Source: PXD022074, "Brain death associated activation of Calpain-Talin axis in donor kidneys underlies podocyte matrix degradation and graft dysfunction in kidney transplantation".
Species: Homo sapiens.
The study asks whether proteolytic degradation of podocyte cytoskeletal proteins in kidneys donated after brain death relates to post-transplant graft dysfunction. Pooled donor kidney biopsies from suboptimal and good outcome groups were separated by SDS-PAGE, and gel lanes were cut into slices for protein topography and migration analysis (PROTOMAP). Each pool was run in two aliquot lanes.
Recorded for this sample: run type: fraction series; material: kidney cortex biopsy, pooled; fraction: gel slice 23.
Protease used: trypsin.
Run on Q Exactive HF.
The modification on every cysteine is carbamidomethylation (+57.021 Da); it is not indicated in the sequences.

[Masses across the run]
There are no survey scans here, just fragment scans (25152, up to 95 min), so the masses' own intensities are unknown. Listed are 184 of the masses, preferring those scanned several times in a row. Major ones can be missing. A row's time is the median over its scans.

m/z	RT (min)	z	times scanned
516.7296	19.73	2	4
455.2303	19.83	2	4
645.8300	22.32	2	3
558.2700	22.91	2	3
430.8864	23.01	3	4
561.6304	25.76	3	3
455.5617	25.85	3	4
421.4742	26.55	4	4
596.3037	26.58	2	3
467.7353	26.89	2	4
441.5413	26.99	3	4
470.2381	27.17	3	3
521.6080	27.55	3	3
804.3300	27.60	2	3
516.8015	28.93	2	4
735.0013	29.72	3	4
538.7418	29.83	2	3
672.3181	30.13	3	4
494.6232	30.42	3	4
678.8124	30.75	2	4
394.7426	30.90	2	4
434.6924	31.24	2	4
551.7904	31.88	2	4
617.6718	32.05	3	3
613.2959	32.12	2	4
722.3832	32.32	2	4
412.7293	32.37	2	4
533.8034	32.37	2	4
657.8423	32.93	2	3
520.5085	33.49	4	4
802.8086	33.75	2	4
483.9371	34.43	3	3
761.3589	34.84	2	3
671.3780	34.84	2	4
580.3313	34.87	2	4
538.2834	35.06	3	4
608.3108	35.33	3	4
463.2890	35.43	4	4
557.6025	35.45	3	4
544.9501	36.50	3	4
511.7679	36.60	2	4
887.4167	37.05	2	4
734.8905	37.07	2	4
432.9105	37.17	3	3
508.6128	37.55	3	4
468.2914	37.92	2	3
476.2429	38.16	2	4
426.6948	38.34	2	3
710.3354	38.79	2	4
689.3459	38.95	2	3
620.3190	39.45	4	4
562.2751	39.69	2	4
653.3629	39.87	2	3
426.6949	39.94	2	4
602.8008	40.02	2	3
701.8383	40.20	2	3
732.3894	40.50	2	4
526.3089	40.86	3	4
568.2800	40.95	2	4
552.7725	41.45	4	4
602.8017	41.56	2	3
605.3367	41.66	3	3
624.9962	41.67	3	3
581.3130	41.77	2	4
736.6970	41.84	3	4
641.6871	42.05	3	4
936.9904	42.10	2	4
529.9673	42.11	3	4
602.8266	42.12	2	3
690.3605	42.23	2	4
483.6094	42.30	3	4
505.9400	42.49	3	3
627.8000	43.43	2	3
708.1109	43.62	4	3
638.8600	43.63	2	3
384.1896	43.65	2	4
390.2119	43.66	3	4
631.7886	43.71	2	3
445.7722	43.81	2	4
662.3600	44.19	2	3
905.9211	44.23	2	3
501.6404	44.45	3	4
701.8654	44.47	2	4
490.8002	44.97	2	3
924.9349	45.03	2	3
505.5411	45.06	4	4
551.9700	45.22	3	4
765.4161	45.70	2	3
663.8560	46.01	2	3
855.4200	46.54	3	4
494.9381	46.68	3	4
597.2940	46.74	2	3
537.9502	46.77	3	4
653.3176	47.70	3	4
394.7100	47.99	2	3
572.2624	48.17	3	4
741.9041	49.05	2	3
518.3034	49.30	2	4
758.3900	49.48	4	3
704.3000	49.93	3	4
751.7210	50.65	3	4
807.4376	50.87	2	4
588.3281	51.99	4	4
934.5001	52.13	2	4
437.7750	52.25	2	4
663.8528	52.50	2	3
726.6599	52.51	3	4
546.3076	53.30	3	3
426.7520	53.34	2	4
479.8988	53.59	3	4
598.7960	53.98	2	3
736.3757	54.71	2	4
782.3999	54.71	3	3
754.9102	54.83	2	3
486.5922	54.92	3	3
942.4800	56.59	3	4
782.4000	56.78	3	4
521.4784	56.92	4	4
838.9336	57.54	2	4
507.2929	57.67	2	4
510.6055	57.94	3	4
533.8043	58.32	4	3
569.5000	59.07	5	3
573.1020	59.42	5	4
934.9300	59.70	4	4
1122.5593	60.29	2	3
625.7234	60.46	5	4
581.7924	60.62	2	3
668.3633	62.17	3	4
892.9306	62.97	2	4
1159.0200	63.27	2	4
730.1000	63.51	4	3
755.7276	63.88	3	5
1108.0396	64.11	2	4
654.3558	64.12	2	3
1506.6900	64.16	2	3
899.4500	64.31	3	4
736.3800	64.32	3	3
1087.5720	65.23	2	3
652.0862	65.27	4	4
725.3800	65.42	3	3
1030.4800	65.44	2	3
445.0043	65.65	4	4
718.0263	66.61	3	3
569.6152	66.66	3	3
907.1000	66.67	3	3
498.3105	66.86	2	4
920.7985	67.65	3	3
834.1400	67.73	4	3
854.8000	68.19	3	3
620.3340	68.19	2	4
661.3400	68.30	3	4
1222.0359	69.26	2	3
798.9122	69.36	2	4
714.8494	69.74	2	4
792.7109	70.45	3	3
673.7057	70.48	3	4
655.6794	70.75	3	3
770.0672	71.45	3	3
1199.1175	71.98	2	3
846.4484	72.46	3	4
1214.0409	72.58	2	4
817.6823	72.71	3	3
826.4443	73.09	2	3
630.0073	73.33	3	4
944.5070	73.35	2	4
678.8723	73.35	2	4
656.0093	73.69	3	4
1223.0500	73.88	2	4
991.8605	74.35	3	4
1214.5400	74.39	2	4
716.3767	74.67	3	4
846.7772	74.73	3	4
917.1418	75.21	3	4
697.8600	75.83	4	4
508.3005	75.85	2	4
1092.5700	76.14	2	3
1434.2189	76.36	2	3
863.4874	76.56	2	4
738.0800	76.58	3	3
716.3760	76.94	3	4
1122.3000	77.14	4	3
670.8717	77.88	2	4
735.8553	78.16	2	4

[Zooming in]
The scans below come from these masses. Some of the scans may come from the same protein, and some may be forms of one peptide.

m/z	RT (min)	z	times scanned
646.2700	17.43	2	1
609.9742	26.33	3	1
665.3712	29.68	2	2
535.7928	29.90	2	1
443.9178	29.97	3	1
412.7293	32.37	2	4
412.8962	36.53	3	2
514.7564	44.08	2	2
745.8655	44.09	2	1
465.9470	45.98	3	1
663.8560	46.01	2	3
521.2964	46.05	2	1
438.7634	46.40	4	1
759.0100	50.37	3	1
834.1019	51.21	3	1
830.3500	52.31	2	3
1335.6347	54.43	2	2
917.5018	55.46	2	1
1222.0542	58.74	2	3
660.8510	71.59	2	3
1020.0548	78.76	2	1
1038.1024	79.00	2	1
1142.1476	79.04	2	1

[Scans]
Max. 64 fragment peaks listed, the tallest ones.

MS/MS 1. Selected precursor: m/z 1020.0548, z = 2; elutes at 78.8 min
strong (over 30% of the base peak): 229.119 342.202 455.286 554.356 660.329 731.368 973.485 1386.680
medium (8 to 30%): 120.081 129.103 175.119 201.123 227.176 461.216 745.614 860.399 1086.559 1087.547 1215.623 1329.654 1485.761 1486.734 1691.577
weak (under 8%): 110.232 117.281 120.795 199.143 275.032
Possible peptides:
#1 DILIVVGNEIIEAPMAWR | near certain
Protein: Glycine amidinotransferase, mitochondrial (GATM, P50440)
Assigned peaks: 175.119 y1 | 199.143 internal VV | 201.123 a2 | 227.176 internal IL | 229.119 b2 | 342.202 b3 | 455.286 b4 | 554.356 b5 | 660.329 y5 | 731.368 y6 | 860.399 y7 | 973.485 y8 | 1215.623 y10 | 1329.654 y11 | 1386.680 y12 | 1485.761 y13

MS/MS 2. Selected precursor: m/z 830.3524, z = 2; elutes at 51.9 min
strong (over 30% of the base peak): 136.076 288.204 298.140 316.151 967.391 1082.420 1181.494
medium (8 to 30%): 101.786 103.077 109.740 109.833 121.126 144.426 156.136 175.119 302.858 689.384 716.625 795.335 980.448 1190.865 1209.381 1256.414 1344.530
Possible peptides:
#1 DSLYVDGDCTMDIR | near certain
Protein: Profilin-2 (PFN2, P35080)
Assigned peaks: 136.076 immonium Y | 175.119 y1 | 288.204 y2 | 298.140 b3-H2O | 316.151 b3 | 795.335 y6 | 967.391 y8 | 1082.420 y9 | 1181.494 y10 | 1344.530 y11

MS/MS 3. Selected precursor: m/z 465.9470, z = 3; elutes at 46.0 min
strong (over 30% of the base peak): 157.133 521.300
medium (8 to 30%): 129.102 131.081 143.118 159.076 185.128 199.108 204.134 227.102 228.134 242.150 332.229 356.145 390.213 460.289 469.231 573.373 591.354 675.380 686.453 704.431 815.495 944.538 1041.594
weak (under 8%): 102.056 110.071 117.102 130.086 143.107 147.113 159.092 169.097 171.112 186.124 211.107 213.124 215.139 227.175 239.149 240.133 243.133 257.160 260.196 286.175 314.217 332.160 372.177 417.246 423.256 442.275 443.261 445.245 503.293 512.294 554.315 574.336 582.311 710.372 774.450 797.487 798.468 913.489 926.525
Possible peptides:
#1 AIGLPEELIQKGK | near certain
Protein: Fatty acid-binding protein, liver (FABP1, P07148)
Assigned peaks: 102.056 immonium E | 129.102 y1-H2O | 130.086 y1-NH3 | 143.118 internal IG-CO | 147.113 y1 | 157.133 a2 | 171.112 internal IG | 185.128 b2 | 186.124 y2-H2O | 199.108 internal PE-CO | 204.134 y2 | 215.139 internal EL-CO | 227.102 internal PE | 227.175 internal LI | 242.150 b3 | 243.133 internal EL | 257.160 internal QK | 314.217 y3-H2O | 332.229 y3 | 356.145 internal PEE | 372.177 internal EEL | 442.275 y4-H2O | 443.261 y4-NH3 | 460.289 y4 | 469.231 internal LPEE | 512.294 y9-H2O^2 | 521.300 y9^2 | 573.373 y5 | 582.311 internal PEELI | 686.453 y6 | 710.372 b7 | 797.487 y7-H2O | 798.468 y7-NH3 | 815.495 y7 | 926.525 y8-H2O | 944.538 y8 | 1041.594 y9

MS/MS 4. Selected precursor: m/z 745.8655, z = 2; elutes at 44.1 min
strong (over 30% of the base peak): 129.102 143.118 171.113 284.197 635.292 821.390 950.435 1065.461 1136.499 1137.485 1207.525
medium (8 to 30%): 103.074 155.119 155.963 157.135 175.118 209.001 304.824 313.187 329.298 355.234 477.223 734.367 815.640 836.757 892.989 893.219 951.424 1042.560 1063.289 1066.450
Possible peptides:
#1 GILAADESVGTMGNR | near certain
Protein: Fructose-bisphosphate aldolase B (ALDOB, P05062)
Assigned peaks: 143.118 a2 | 171.113 b2 | 175.118 y1 | 284.197 b3 | 355.234 b4 | 477.223 y4 | 635.292 y6 | 734.367 y7 | 821.390 y8 | 950.435 y9 | 1065.461 y10 | 1136.499 y11 | 1207.525 y12

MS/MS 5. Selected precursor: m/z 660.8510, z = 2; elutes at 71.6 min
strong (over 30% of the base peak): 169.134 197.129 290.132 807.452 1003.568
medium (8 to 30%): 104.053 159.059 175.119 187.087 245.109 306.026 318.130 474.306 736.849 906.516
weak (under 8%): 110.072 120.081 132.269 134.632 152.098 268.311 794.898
Possible peptides:
#1 MWPVFWTVVR | near certain
Protein: Small integral membrane protein 12 (SMIM12, Q96EX1)
Assigned peaks: 104.053 immonium M | 120.081 immonium F | 169.134 internal PV-CO | 175.119 y1 | 197.129 internal PV | 290.132 a2 | 318.130 b2 | 474.306 y4 | 807.452 y6 | 906.516 y7 | 1003.568 y8

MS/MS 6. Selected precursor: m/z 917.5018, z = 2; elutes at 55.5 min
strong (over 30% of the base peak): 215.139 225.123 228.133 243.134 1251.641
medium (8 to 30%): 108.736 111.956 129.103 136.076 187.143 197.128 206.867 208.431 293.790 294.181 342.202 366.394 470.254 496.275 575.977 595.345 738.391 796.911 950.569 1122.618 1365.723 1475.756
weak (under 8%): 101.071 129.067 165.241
Possible peptides:
#1 [Acetyl]-TVVQLEGDNKLVTTFK | very likely
Protein: Fatty acid-binding protein, liver (FABP1, P07148) (or a close relative)
Assigned peaks: 101.071 immonium Q | 129.103 y1-H2O | 215.139 a2 | 225.123 b2-H2O | 228.133 internal VQ | 243.134 b2 | 294.181 y2 | 342.202 b3 | 496.275 y4 | 595.345 y5 | 738.391 y13-NH3^2 | 950.569 y8 | 1122.618 y10

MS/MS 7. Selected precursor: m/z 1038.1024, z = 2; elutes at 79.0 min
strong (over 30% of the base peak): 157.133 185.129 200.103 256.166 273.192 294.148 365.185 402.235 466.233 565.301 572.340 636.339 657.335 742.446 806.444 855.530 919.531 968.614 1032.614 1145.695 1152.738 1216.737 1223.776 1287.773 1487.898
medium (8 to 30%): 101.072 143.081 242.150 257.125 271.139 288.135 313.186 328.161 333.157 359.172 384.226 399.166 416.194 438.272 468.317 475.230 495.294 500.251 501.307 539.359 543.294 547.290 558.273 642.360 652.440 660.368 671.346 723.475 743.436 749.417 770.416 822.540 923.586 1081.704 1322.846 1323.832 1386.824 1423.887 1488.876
Possible peptides:
#1 IAAQGFTVAAILLGLAVTAM[Oxidation]K | near certain
Protein: HIG1 domain family member 2A, mitochondrial (HIGD2A, Q9BW72)
Assigned peaks: 101.072 immonium Q | 143.081 internal AA | 157.133 a2 | 185.129 b2 | 200.103 internal AQ | 242.150 internal VAA | 256.166 b3 | 257.125 internal AQG | 271.139 internal AAQ | 294.148 y2 | 328.161 internal AAQG | 333.157 internal QGF | 365.185 y3 | 384.226 b4 | 402.235 y4-CH4SO | 466.233 y4 | 501.307 y5-CH4SO | 547.290 y5-H2O | 565.301 y5 | 572.340 y6-CH4SO | 636.339 y6 | 671.346 b7-H2O | 742.446 y8-CH4SO | 749.417 y7 | 770.416 b8-H2O | 806.444 y8 | 855.530 y9-CH4SO | 919.531 y9 | 968.614 y10-CH4SO | 1032.614 y10 | 1081.704 y11-CH4SO | 1145.695 y11 | 1152.738 y12-CH4SO | 1216.737 y12 | 1223.776 y13-CH4SO | 1287.773 y13 | 1322.846 y14-CH4SO | 1423.887 y15-CH4SO | 1487.898 y15

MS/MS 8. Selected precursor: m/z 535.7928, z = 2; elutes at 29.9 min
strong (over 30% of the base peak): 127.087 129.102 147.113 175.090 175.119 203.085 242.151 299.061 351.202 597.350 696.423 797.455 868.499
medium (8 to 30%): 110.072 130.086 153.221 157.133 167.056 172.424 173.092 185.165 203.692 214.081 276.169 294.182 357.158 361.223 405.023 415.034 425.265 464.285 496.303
Possible peptides:
#1 AMATVTALHR | near certain
Protein: Fructose-bisphosphate aldolase B (ALDOB, P05062)
Assigned peaks: 110.072 immonium H | 173.092 internal AT | 175.090 a2 | 175.119 y1 | 203.085 b2 | 357.158 b4-H2O | 425.265 y3 | 496.303 y4 | 597.350 y5 | 696.423 y6 | 797.455 y7 | 868.499 y8

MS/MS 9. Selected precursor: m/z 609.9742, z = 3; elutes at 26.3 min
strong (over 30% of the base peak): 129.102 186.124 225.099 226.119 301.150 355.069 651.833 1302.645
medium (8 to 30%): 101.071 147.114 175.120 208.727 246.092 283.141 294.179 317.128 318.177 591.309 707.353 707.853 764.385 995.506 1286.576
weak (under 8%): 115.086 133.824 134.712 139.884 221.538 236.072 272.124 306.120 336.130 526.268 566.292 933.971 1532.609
Possible peptides:
#1 GKDPQPVEEEKSISER | very likely
Protein: Small integral membrane protein 12 (SMIM12, Q96EX1)
Assigned peaks: 101.071 immonium Q | 175.120 y1 | 186.124 b2 | 283.141 b3-H2O | 301.150 b3 | 526.268 b5 | 591.309 y5 | 651.833 y11^2 | 707.353 y12-NH3^2 | 707.853 y12-NH3^2+i | 764.385 y13^2 | 1302.645 y11

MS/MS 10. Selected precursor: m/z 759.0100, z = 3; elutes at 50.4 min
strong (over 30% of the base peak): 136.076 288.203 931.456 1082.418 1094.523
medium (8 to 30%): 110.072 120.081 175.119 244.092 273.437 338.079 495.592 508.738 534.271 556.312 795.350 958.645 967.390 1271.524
Compared with scan 2, the neutral mass is about 615.32 Da heavier. Recurring here: scan 2's y1, y2, y6, y8 and y9. Shifted by that mass: scan 2's b3 to 931.456 (b8 here).
Possible peptides:
#1 CSVIRDSLYVDGDCTMDIR | very likely
Protein: Profilin-2 (PFN2, P35080)
Assigned peaks: 136.076 immonium Y | 175.119 y1 | 288.203 y2 | 534.271 y4 | 795.350 y6 | 931.456 b8 | 967.390 y8 | 1082.418 y9 | 1094.523 b9

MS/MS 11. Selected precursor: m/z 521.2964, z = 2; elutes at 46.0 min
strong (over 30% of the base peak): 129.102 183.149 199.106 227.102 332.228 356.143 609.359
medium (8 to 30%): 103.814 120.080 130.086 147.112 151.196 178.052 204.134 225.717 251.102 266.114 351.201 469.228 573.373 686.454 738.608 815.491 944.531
Relative to scan 3, this peptide measures about 354.24 Da lighter. Shared peaks include scan 3's y1, y2, y3, y5, y6, y7 and y8.
Possible peptides:
#1 PEELIQKGK | near certain
Protein: Fatty acid-binding protein, liver (FABP1, P07148)
Assigned peaks: 129.102 y1-H2O | 130.086 y1-NH3 | 147.112 y1 | 199.106 a2 | 204.134 y2 | 227.102 b2 | 332.228 y3 | 356.143 b3 | 469.228 b4 | 573.373 y5 | 686.454 y6 | 815.491 y7 | 944.531 y8

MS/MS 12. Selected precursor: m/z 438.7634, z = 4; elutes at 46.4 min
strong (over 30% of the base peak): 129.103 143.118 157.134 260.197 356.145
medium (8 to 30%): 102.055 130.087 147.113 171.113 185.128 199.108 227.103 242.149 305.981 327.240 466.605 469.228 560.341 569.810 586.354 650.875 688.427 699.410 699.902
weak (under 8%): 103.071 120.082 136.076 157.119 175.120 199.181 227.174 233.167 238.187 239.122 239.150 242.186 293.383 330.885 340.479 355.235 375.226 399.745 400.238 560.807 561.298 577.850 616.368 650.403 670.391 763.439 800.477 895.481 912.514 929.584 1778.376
Against scan 3, the neutral mass is about 356.21 Da heavier. The peaks in common include that scan's b2, b3 and y1. Moved by the same mass, divided by the ion's charge: scan 3's y2 to 560.341 (y5 here), y3 to 688.427 (y6 here), y5 to 929.584 (y8 here), y9^2 to 699.410 (y12^2 here).
Possible peptides:
#1 AIGLPEELIQKGKDIK | near certain
Protein: Fatty acid-binding protein, liver (FABP1, P07148)
Assigned peaks: 102.055 immonium E | 129.103 y1-H2O | 130.087 y1-NH3 | 143.118 internal IG-CO | 147.113 y1 | 157.134 a2 | 171.113 internal IG | 185.128 b2 | 199.108 internal PE-CO | 199.181 internal LI-CO | 227.103 internal PE | 227.174 internal LI | 242.149 b3 | 242.186 y2-H2O | 260.197 y2 | 327.240 a4 | 355.235 b4 | 356.145 internal PEE | 375.226 y3 | 399.745 y7-H2O^2 | 400.238 y7-NH3^2 | 466.605 y12^3 | 469.228 internal LPEE | 560.341 y5 | 577.850 y10-NH3^2 | 586.354 y10^2 | 616.368 b12-H2O^2 | 650.875 y11^2 | 688.427 y6 | 699.410 y12^2 | 929.584 y8

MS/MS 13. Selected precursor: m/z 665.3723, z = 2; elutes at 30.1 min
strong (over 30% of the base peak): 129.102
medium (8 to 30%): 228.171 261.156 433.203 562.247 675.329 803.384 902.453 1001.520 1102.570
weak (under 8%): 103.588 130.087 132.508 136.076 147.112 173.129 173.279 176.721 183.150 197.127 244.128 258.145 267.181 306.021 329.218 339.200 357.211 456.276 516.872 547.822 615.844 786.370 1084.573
Possible peptides:
#1 VKTVVQLEGDNK | near certain
Protein: Fatty acid-binding protein, liver (FABP1, P07148) (or a close relative)
Assigned peaks: 129.102 y1-H2O | 130.087 y1-NH3 | 147.112 y1 | 228.171 b2 | 244.128 y2-NH3 | 261.156 y2 | 329.218 b3 | 433.203 y4 | 562.247 y5 | 615.844 y11^2 | 675.329 y6 | 786.370 y7-NH3 | 803.384 y7 | 902.453 y8 | 1001.520 y9 | 1084.573 y10-H2O | 1102.570 y10

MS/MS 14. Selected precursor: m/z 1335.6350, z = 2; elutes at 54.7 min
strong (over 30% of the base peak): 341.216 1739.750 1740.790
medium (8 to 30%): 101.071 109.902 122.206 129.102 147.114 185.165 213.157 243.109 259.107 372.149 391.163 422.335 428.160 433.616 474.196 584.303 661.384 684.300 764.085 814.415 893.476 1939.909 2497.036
Possible peptides:
#1 VIQNEFTVGEECELETMTGEKVK | very likely
Protein: Fatty acid-binding protein, liver (FABP1, P07148) (or a close relative)
Assigned peaks: 101.071 immonium Q | 129.102 y1-H2O | 147.114 y1 | 185.165 a2 | 213.157 b2 | 243.109 internal QN | 341.216 b3 | 372.149 internal QNE | 391.163 internal NEF | 584.303 b5 | 661.384 y6 | 814.415 b7-H2O | 893.476 y8 | 1739.750 y15 | 1939.909 y17

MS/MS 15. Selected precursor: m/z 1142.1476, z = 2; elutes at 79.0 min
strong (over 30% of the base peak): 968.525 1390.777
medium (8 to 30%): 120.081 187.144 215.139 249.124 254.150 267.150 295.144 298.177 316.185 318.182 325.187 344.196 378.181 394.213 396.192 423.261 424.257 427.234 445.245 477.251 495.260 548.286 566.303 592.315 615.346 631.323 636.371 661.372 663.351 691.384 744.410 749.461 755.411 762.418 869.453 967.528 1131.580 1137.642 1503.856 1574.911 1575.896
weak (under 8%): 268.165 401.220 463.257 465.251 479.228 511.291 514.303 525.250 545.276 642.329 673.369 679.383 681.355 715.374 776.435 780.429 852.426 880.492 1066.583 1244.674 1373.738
Possible peptides:
#1 TLTFFVALPGVAVSMLNVYLK | near certain
Protein: Cytochrome c oxidase subunit 6A1, mitochondrial (COX6A1, P12074)
Assigned peaks: 120.081 immonium F | 187.144 a2 | 215.139 b2 | 249.124 internal TF | 254.150 internal PGV | 267.150 internal FF-CO | 268.165 internal LPG | 295.144 internal FF | 298.177 b3-H2O | 316.185 b3 | 318.182 internal FVA | 325.187 internal PGVA | 378.181 internal TFF-H2O | 394.213 internal FFV | 396.192 internal TFF | 423.261 y3 | 424.257 internal PGVAV | 445.245 b4-H2O | 463.257 b4 | 465.251 internal FFVA | 495.260 internal TFFV | 511.291 internal PGVAVS | 592.315 b5-H2O | 636.371 y5 | 691.384 b6-H2O | 749.461 y6 | 762.418 b7-H2O | 780.429 b7 | 880.492 y7 | 967.528 y8 | 1066.583 y9 | 1137.642 y10 | 1373.738 y13-NH3 | 1390.777 y13 | 1503.856 y14 | 1574.911 y15

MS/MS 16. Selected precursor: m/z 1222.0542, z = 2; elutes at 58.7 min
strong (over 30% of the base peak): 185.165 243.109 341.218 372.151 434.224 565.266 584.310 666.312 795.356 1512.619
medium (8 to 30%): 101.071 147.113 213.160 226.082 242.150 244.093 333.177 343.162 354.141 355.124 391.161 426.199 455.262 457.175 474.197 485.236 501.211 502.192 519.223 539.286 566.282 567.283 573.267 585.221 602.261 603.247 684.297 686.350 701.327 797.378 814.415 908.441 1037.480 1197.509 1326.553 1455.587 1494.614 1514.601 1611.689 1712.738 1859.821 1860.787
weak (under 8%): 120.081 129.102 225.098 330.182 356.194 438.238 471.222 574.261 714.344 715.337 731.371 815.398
Against scan 14, this peptide measures about 227.16 Da lighter. Shared peaks include that scan's b2, b3, b5 and y1. Moved by the same mass: that scan's y6 to 434.224 (y4 here), y8 to 666.312 (y6 here), y15 to 1512.619 (y13 here), y17 to 1712.738 (y15 here).
Possible peptides:
#1 VIQNEFTVGEECELETMTGEK | near certain
Protein: Fatty acid-binding protein, liver (FABP1, P07148) (or a close relative)
Assigned peaks: 101.071 immonium Q | 120.081 immonium F | 129.102 y1-H2O | 147.113 y1 | 185.165 a2 | 213.160 b2 | 226.082 internal NE-H2O | 242.150 internal IQ | 243.109 internal QN | 244.093 internal NE | 333.177 y3 | 341.218 b3 | 354.141 internal QNE-H2O | 356.194 internal IQN | 372.151 internal QNE | 391.161 internal NEF | 434.224 y4 | 438.238 b4-NH3 | 455.262 b4 | 485.236 internal IQNE | 519.223 internal QNEF | 565.266 y5 | 567.283 b5-NH3 | 584.310 b5 | 666.312 y6 | 714.344 b6-NH3 | 731.371 b6 | 795.356 y7 | 814.415 b7-H2O | 815.398 b7-NH3 | 908.441 y8 | 1037.480 y9 | 1197.509 y10 | 1326.553 y11 | 1455.587 y12 | 1494.614 y13-H2O | 1512.619 y13 | 1611.689 y14 | 1712.738 y15 | 1859.821 y16

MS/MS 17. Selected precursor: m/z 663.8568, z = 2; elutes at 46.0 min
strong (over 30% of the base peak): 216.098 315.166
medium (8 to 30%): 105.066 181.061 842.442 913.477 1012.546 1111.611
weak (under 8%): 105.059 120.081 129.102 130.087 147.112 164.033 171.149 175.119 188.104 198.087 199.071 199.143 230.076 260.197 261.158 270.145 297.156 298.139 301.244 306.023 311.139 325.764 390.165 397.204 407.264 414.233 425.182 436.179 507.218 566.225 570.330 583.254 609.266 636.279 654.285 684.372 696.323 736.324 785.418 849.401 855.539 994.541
Possible peptides:
#1 SQVVAGTNYFIK | near certain
Protein: Cystatin-B (CSTB, P04080)
Assigned peaks: 120.081 immonium F | 129.102 y1-H2O | 130.087 y1-NH3 | 147.112 y1 | 171.149 internal VV-CO | 188.104 a2 | 198.087 b2-H2O | 199.071 b2-NH3 | 199.143 internal VV | 216.098 b2 | 260.197 y2 | 261.158 internal FI | 297.156 b3-H2O | 298.139 b3-NH3 | 311.139 internal YF | 315.166 b3 | 397.204 b4-NH3 | 407.264 y3 | 414.233 b4 | 425.182 internal NYF | 436.179 internal GTNY | 570.330 y4 | 684.372 y5 | 785.418 y6 | 842.442 y7 | 913.477 y8 | 994.541 y9-H2O | 1012.546 y9 | 1111.611 y10

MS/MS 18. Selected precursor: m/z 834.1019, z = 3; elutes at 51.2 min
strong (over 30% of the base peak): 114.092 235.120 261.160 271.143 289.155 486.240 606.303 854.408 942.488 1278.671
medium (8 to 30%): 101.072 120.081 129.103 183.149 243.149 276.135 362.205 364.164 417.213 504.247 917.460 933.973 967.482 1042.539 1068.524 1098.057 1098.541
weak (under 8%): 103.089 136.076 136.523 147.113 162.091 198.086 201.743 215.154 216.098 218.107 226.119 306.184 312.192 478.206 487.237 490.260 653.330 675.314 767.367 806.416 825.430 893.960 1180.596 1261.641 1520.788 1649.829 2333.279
Possible peptides:
#1 [Acetyl]-VFQSLPHENKPLTLSNYQTNK | very likely
Protein: Cystatin-B (CSTB, P04080)
Assigned peaks: 101.072 immonium Q | 114.092 a1 | 120.081 immonium F | 129.103 y1-H2O | 136.076 immonium Y | 147.113 y1 | 198.086 internal QS-H2O | 216.098 internal QS | 235.120 internal PH | 261.160 y2 | 271.143 b2-H2O | 276.135 internal FQ | 289.155 b2 | 312.192 internal PLT | 362.205 y3 | 364.164 internal PHE | 417.213 b3 | 478.206 internal PHEN | 486.240 b4-H2O | 490.260 y4 | 504.247 b4 | 606.303 internal PHENK | 653.330 y5 | 767.367 y6 | 825.430 y14^2 | 854.408 y7 | 893.960 y15^2 | 933.973 y16-NH3^2 | 942.488 y16^2 | 967.482 y8 | 1042.539 y18^2 | 1068.524 y9 | 1098.057 y19-NH3^2 | 1261.641 y11-NH3 | 1278.671 y11 | 1520.788 y13 | 1649.829 y14

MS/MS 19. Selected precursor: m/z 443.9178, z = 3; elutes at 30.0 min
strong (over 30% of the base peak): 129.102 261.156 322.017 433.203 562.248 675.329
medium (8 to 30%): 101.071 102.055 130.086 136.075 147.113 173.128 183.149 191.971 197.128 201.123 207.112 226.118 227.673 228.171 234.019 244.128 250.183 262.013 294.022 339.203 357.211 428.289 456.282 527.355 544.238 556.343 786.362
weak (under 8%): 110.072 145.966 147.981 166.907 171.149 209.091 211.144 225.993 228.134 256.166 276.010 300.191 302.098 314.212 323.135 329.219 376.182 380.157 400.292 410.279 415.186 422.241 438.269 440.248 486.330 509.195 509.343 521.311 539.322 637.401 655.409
The same neutral mass as scan 13, in a different charge state and at about the same time. Recurring here: scan 13's b2, b3, y1, y2, y4, y5 and y6.
Possible peptides:
#1 VKTVVQLEGDNK | near certain
Protein: Fatty acid-binding protein, liver (FABP1, P07148) (or a close relative)
Assigned peaks: 101.071 immonium Q | 102.055 immonium E | 129.102 y1-H2O | 130.086 y1-NH3 | 147.113 y1 | 211.144 b2-NH3 | 228.171 b2 | 244.128 y2-NH3 | 261.156 y2 | 300.191 internal TVV | 302.098 internal EGD | 329.219 b3 | 376.182 y3 | 400.292 a4 | 410.279 b4-H2O | 415.186 y4-H2O | 428.289 b4 | 433.203 y4 | 509.343 b5-H2O | 527.355 b5 | 544.238 y5-H2O | 562.248 y5 | 637.401 b6-H2O | 655.409 b6 | 675.329 y6 | 786.362 y7-NH3

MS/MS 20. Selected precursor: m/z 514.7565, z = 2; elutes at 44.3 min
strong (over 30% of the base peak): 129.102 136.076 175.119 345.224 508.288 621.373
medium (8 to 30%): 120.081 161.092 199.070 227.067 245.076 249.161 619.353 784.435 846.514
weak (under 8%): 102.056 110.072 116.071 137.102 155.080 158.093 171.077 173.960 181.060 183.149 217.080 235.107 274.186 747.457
Possible peptides:
#1 EDYLYAVR | near certain
Protein: NADH dehydrogenase [ubiquinone] 1 subunit C2 (NDUFC2, O95298) (or a close relative)
Assigned peaks: 102.056 a1 | 136.076 immonium Y | 158.093 y1-NH3 | 175.119 y1 | 217.080 a2 | 227.067 b2-H2O | 235.107 internal YA | 245.076 b2 | 274.186 y2 | 345.224 y3 | 508.288 y4 | 621.373 y5 | 784.435 y6

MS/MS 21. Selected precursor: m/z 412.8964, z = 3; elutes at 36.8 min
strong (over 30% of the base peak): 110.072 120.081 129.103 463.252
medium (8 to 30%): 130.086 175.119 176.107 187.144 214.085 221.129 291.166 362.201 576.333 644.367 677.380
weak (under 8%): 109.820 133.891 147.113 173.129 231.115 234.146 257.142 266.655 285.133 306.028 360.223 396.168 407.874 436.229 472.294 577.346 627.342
Possible peptides:
#1 HFKFTITAGSK | near certain
Protein: Fatty acid-binding protein, liver (FABP1, P07148)
Assigned peaks: 110.072 immonium H | 120.081 immonium F | 129.103 y1-H2O | 130.086 y1-NH3 | 147.113 y1 | 234.146 y2 | 257.142 a2 | 285.133 b2 | 291.166 y3 | 362.201 y4 | 463.252 y5 | 576.333 y6 | 677.380 y7

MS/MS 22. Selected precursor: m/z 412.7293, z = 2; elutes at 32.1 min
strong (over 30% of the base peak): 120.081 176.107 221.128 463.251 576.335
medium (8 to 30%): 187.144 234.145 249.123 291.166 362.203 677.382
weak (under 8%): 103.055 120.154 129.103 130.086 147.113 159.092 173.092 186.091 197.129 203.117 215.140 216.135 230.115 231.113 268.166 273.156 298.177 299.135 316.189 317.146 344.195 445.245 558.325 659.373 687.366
Against scan 21, this peptide measures about 412.22 Da lighter. Shared peaks include that scan's y1, y2, y3, y6 and y7.
Possible peptides:
#1 FTITAGSK | near certain
Protein: Fatty acid-binding protein, liver (FABP1, P07148)
Assigned peaks: 120.081 immonium F | 129.103 y1-H2O | 130.086 y1-NH3 | 147.113 y1 | 173.092 y4-NH3^2 | 187.144 internal TI-CO | 197.129 internal TI-H2O | 215.140 internal TI | 216.135 y2-H2O | 221.128 a2 | 230.115 internal TAG | 231.113 b2-H2O | 234.145 y2 | 249.123 b2 | 273.156 y3-H2O | 291.166 y3 | 298.177 internal TIT-H2O | 316.189 internal TIT | 317.146 internal TAGS | 344.195 b3-H2O | 362.203 b3 | 445.245 b4-H2O | 463.251 b4 | 558.325 y6-H2O | 576.335 y6 | 659.373 y7-H2O | 677.382 y7

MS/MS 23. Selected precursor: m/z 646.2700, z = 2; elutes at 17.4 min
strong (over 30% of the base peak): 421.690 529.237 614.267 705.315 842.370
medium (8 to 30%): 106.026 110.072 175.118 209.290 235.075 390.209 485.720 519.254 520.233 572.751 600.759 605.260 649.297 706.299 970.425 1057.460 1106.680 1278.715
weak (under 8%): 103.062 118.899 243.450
Possible peptides:
#1 M[Oxidation]SSGAHGEEGSAR | near certain
Protein: Cytochrome c oxidase subunit 6A1, mitochondrial (COX6A1, P12074)
Assigned peaks: 110.072 immonium H | 175.118 y1 | 235.075 b2 | 390.209 y4 | 421.690 y8^2 | 485.720 y10^2 | 519.254 y5 | 520.233 y11-H2O^2 | 529.237 y11^2 | 572.751 y12^2 | 614.267 precursor-CH4SO^2 | 705.315 y7 | 842.370 y8 | 970.425 y10 | 1057.460 y11

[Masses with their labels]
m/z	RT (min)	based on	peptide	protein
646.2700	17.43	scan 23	M[Oxidation]SSGAHGEEGSAR	COX6A1
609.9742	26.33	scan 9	GKDPQPVEEEKSISER	SMIM12
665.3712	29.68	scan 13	VKTVVQLEGDNK	FABP1 (or a close relative)
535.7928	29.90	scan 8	AMATVTALHR	ALDOB
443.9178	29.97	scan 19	VKTVVQLEGDNK	FABP1 (or a close relative)
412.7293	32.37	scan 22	FTITAGSK	FABP1
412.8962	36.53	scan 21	HFKFTITAGSK	FABP1
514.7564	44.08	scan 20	EDYLYAVR	NDUFC2 (or a close relative)
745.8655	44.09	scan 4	GILAADESVGTMGNR	ALDOB
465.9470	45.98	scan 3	AIGLPEELIQKGK	FABP1
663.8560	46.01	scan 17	SQVVAGTNYFIK	CSTB
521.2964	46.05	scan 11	PEELIQKGK	FABP1
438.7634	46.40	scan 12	AIGLPEELIQKGKDIK	FABP1
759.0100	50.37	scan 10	CSVIRDSLYVDGDCTMDIR	PFN2
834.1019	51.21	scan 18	[Acetyl]-VFQSLPHENKPLTLSNYQTNK	CSTB
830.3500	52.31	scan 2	DSLYVDGDCTMDIR	PFN2
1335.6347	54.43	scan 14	VIQNEFTVGEECELETMTGEKVK	FABP1 (or a close relative)
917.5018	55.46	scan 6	[Acetyl]-TVVQLEGDNKLVTTFK	FABP1 (or a close relative)
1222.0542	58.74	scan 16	VIQNEFTVGEECELETMTGEK	FABP1 (or a close relative)
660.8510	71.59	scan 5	MWPVFWTVVR	SMIM12
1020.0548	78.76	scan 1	DILIVVGNEIIEAPMAWR	GATM
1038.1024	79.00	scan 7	IAAQGFTVAAILLGLAVTAM[Oxidation]K	HIGD2A
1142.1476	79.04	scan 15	TLTFFVALPGVAVSMLNVYLK	COX6A1

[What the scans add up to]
- Scans 2 and 10: 2 peptides of Profilin-2 (PFN2, P35080). These scans cover residues 71-89 of its 140 residues.
- Scans 3, 6, 11, 12, 13, 14, 16, 19, 21 and 22: 9 peptides of Fatty acid-binding protein, liver (FABP1, P07148). These scans cover residues 21-36 and 47-96 of its 127 residues. 4 of the peptides could also come from a close relative.
- Scans 4 and 8: 2 peptides of Fructose-bisphosphate aldolase B (ALDOB, P05062). These scans cover residues 29-43 and 250-259 of its 364 residues.
- Scans 5 and 9: 2 peptides of Small integral membrane protein 12 (SMIM12, Q96EX1). These scans cover residues 1-10 and 37-52 of its 92 residues.
- Scans 15 and 23: 2 peptides of Cytochrome c oxidase subunit 6A1, mitochondrial (COX6A1, P12074). These scans cover residues 24-36 and 40-60 of its 109 residues.
- Scans 17 and 18: 2 peptides of Cystatin-B (CSTB, P04080). These scans cover residues 45-56 and 69-89 of its 98 residues.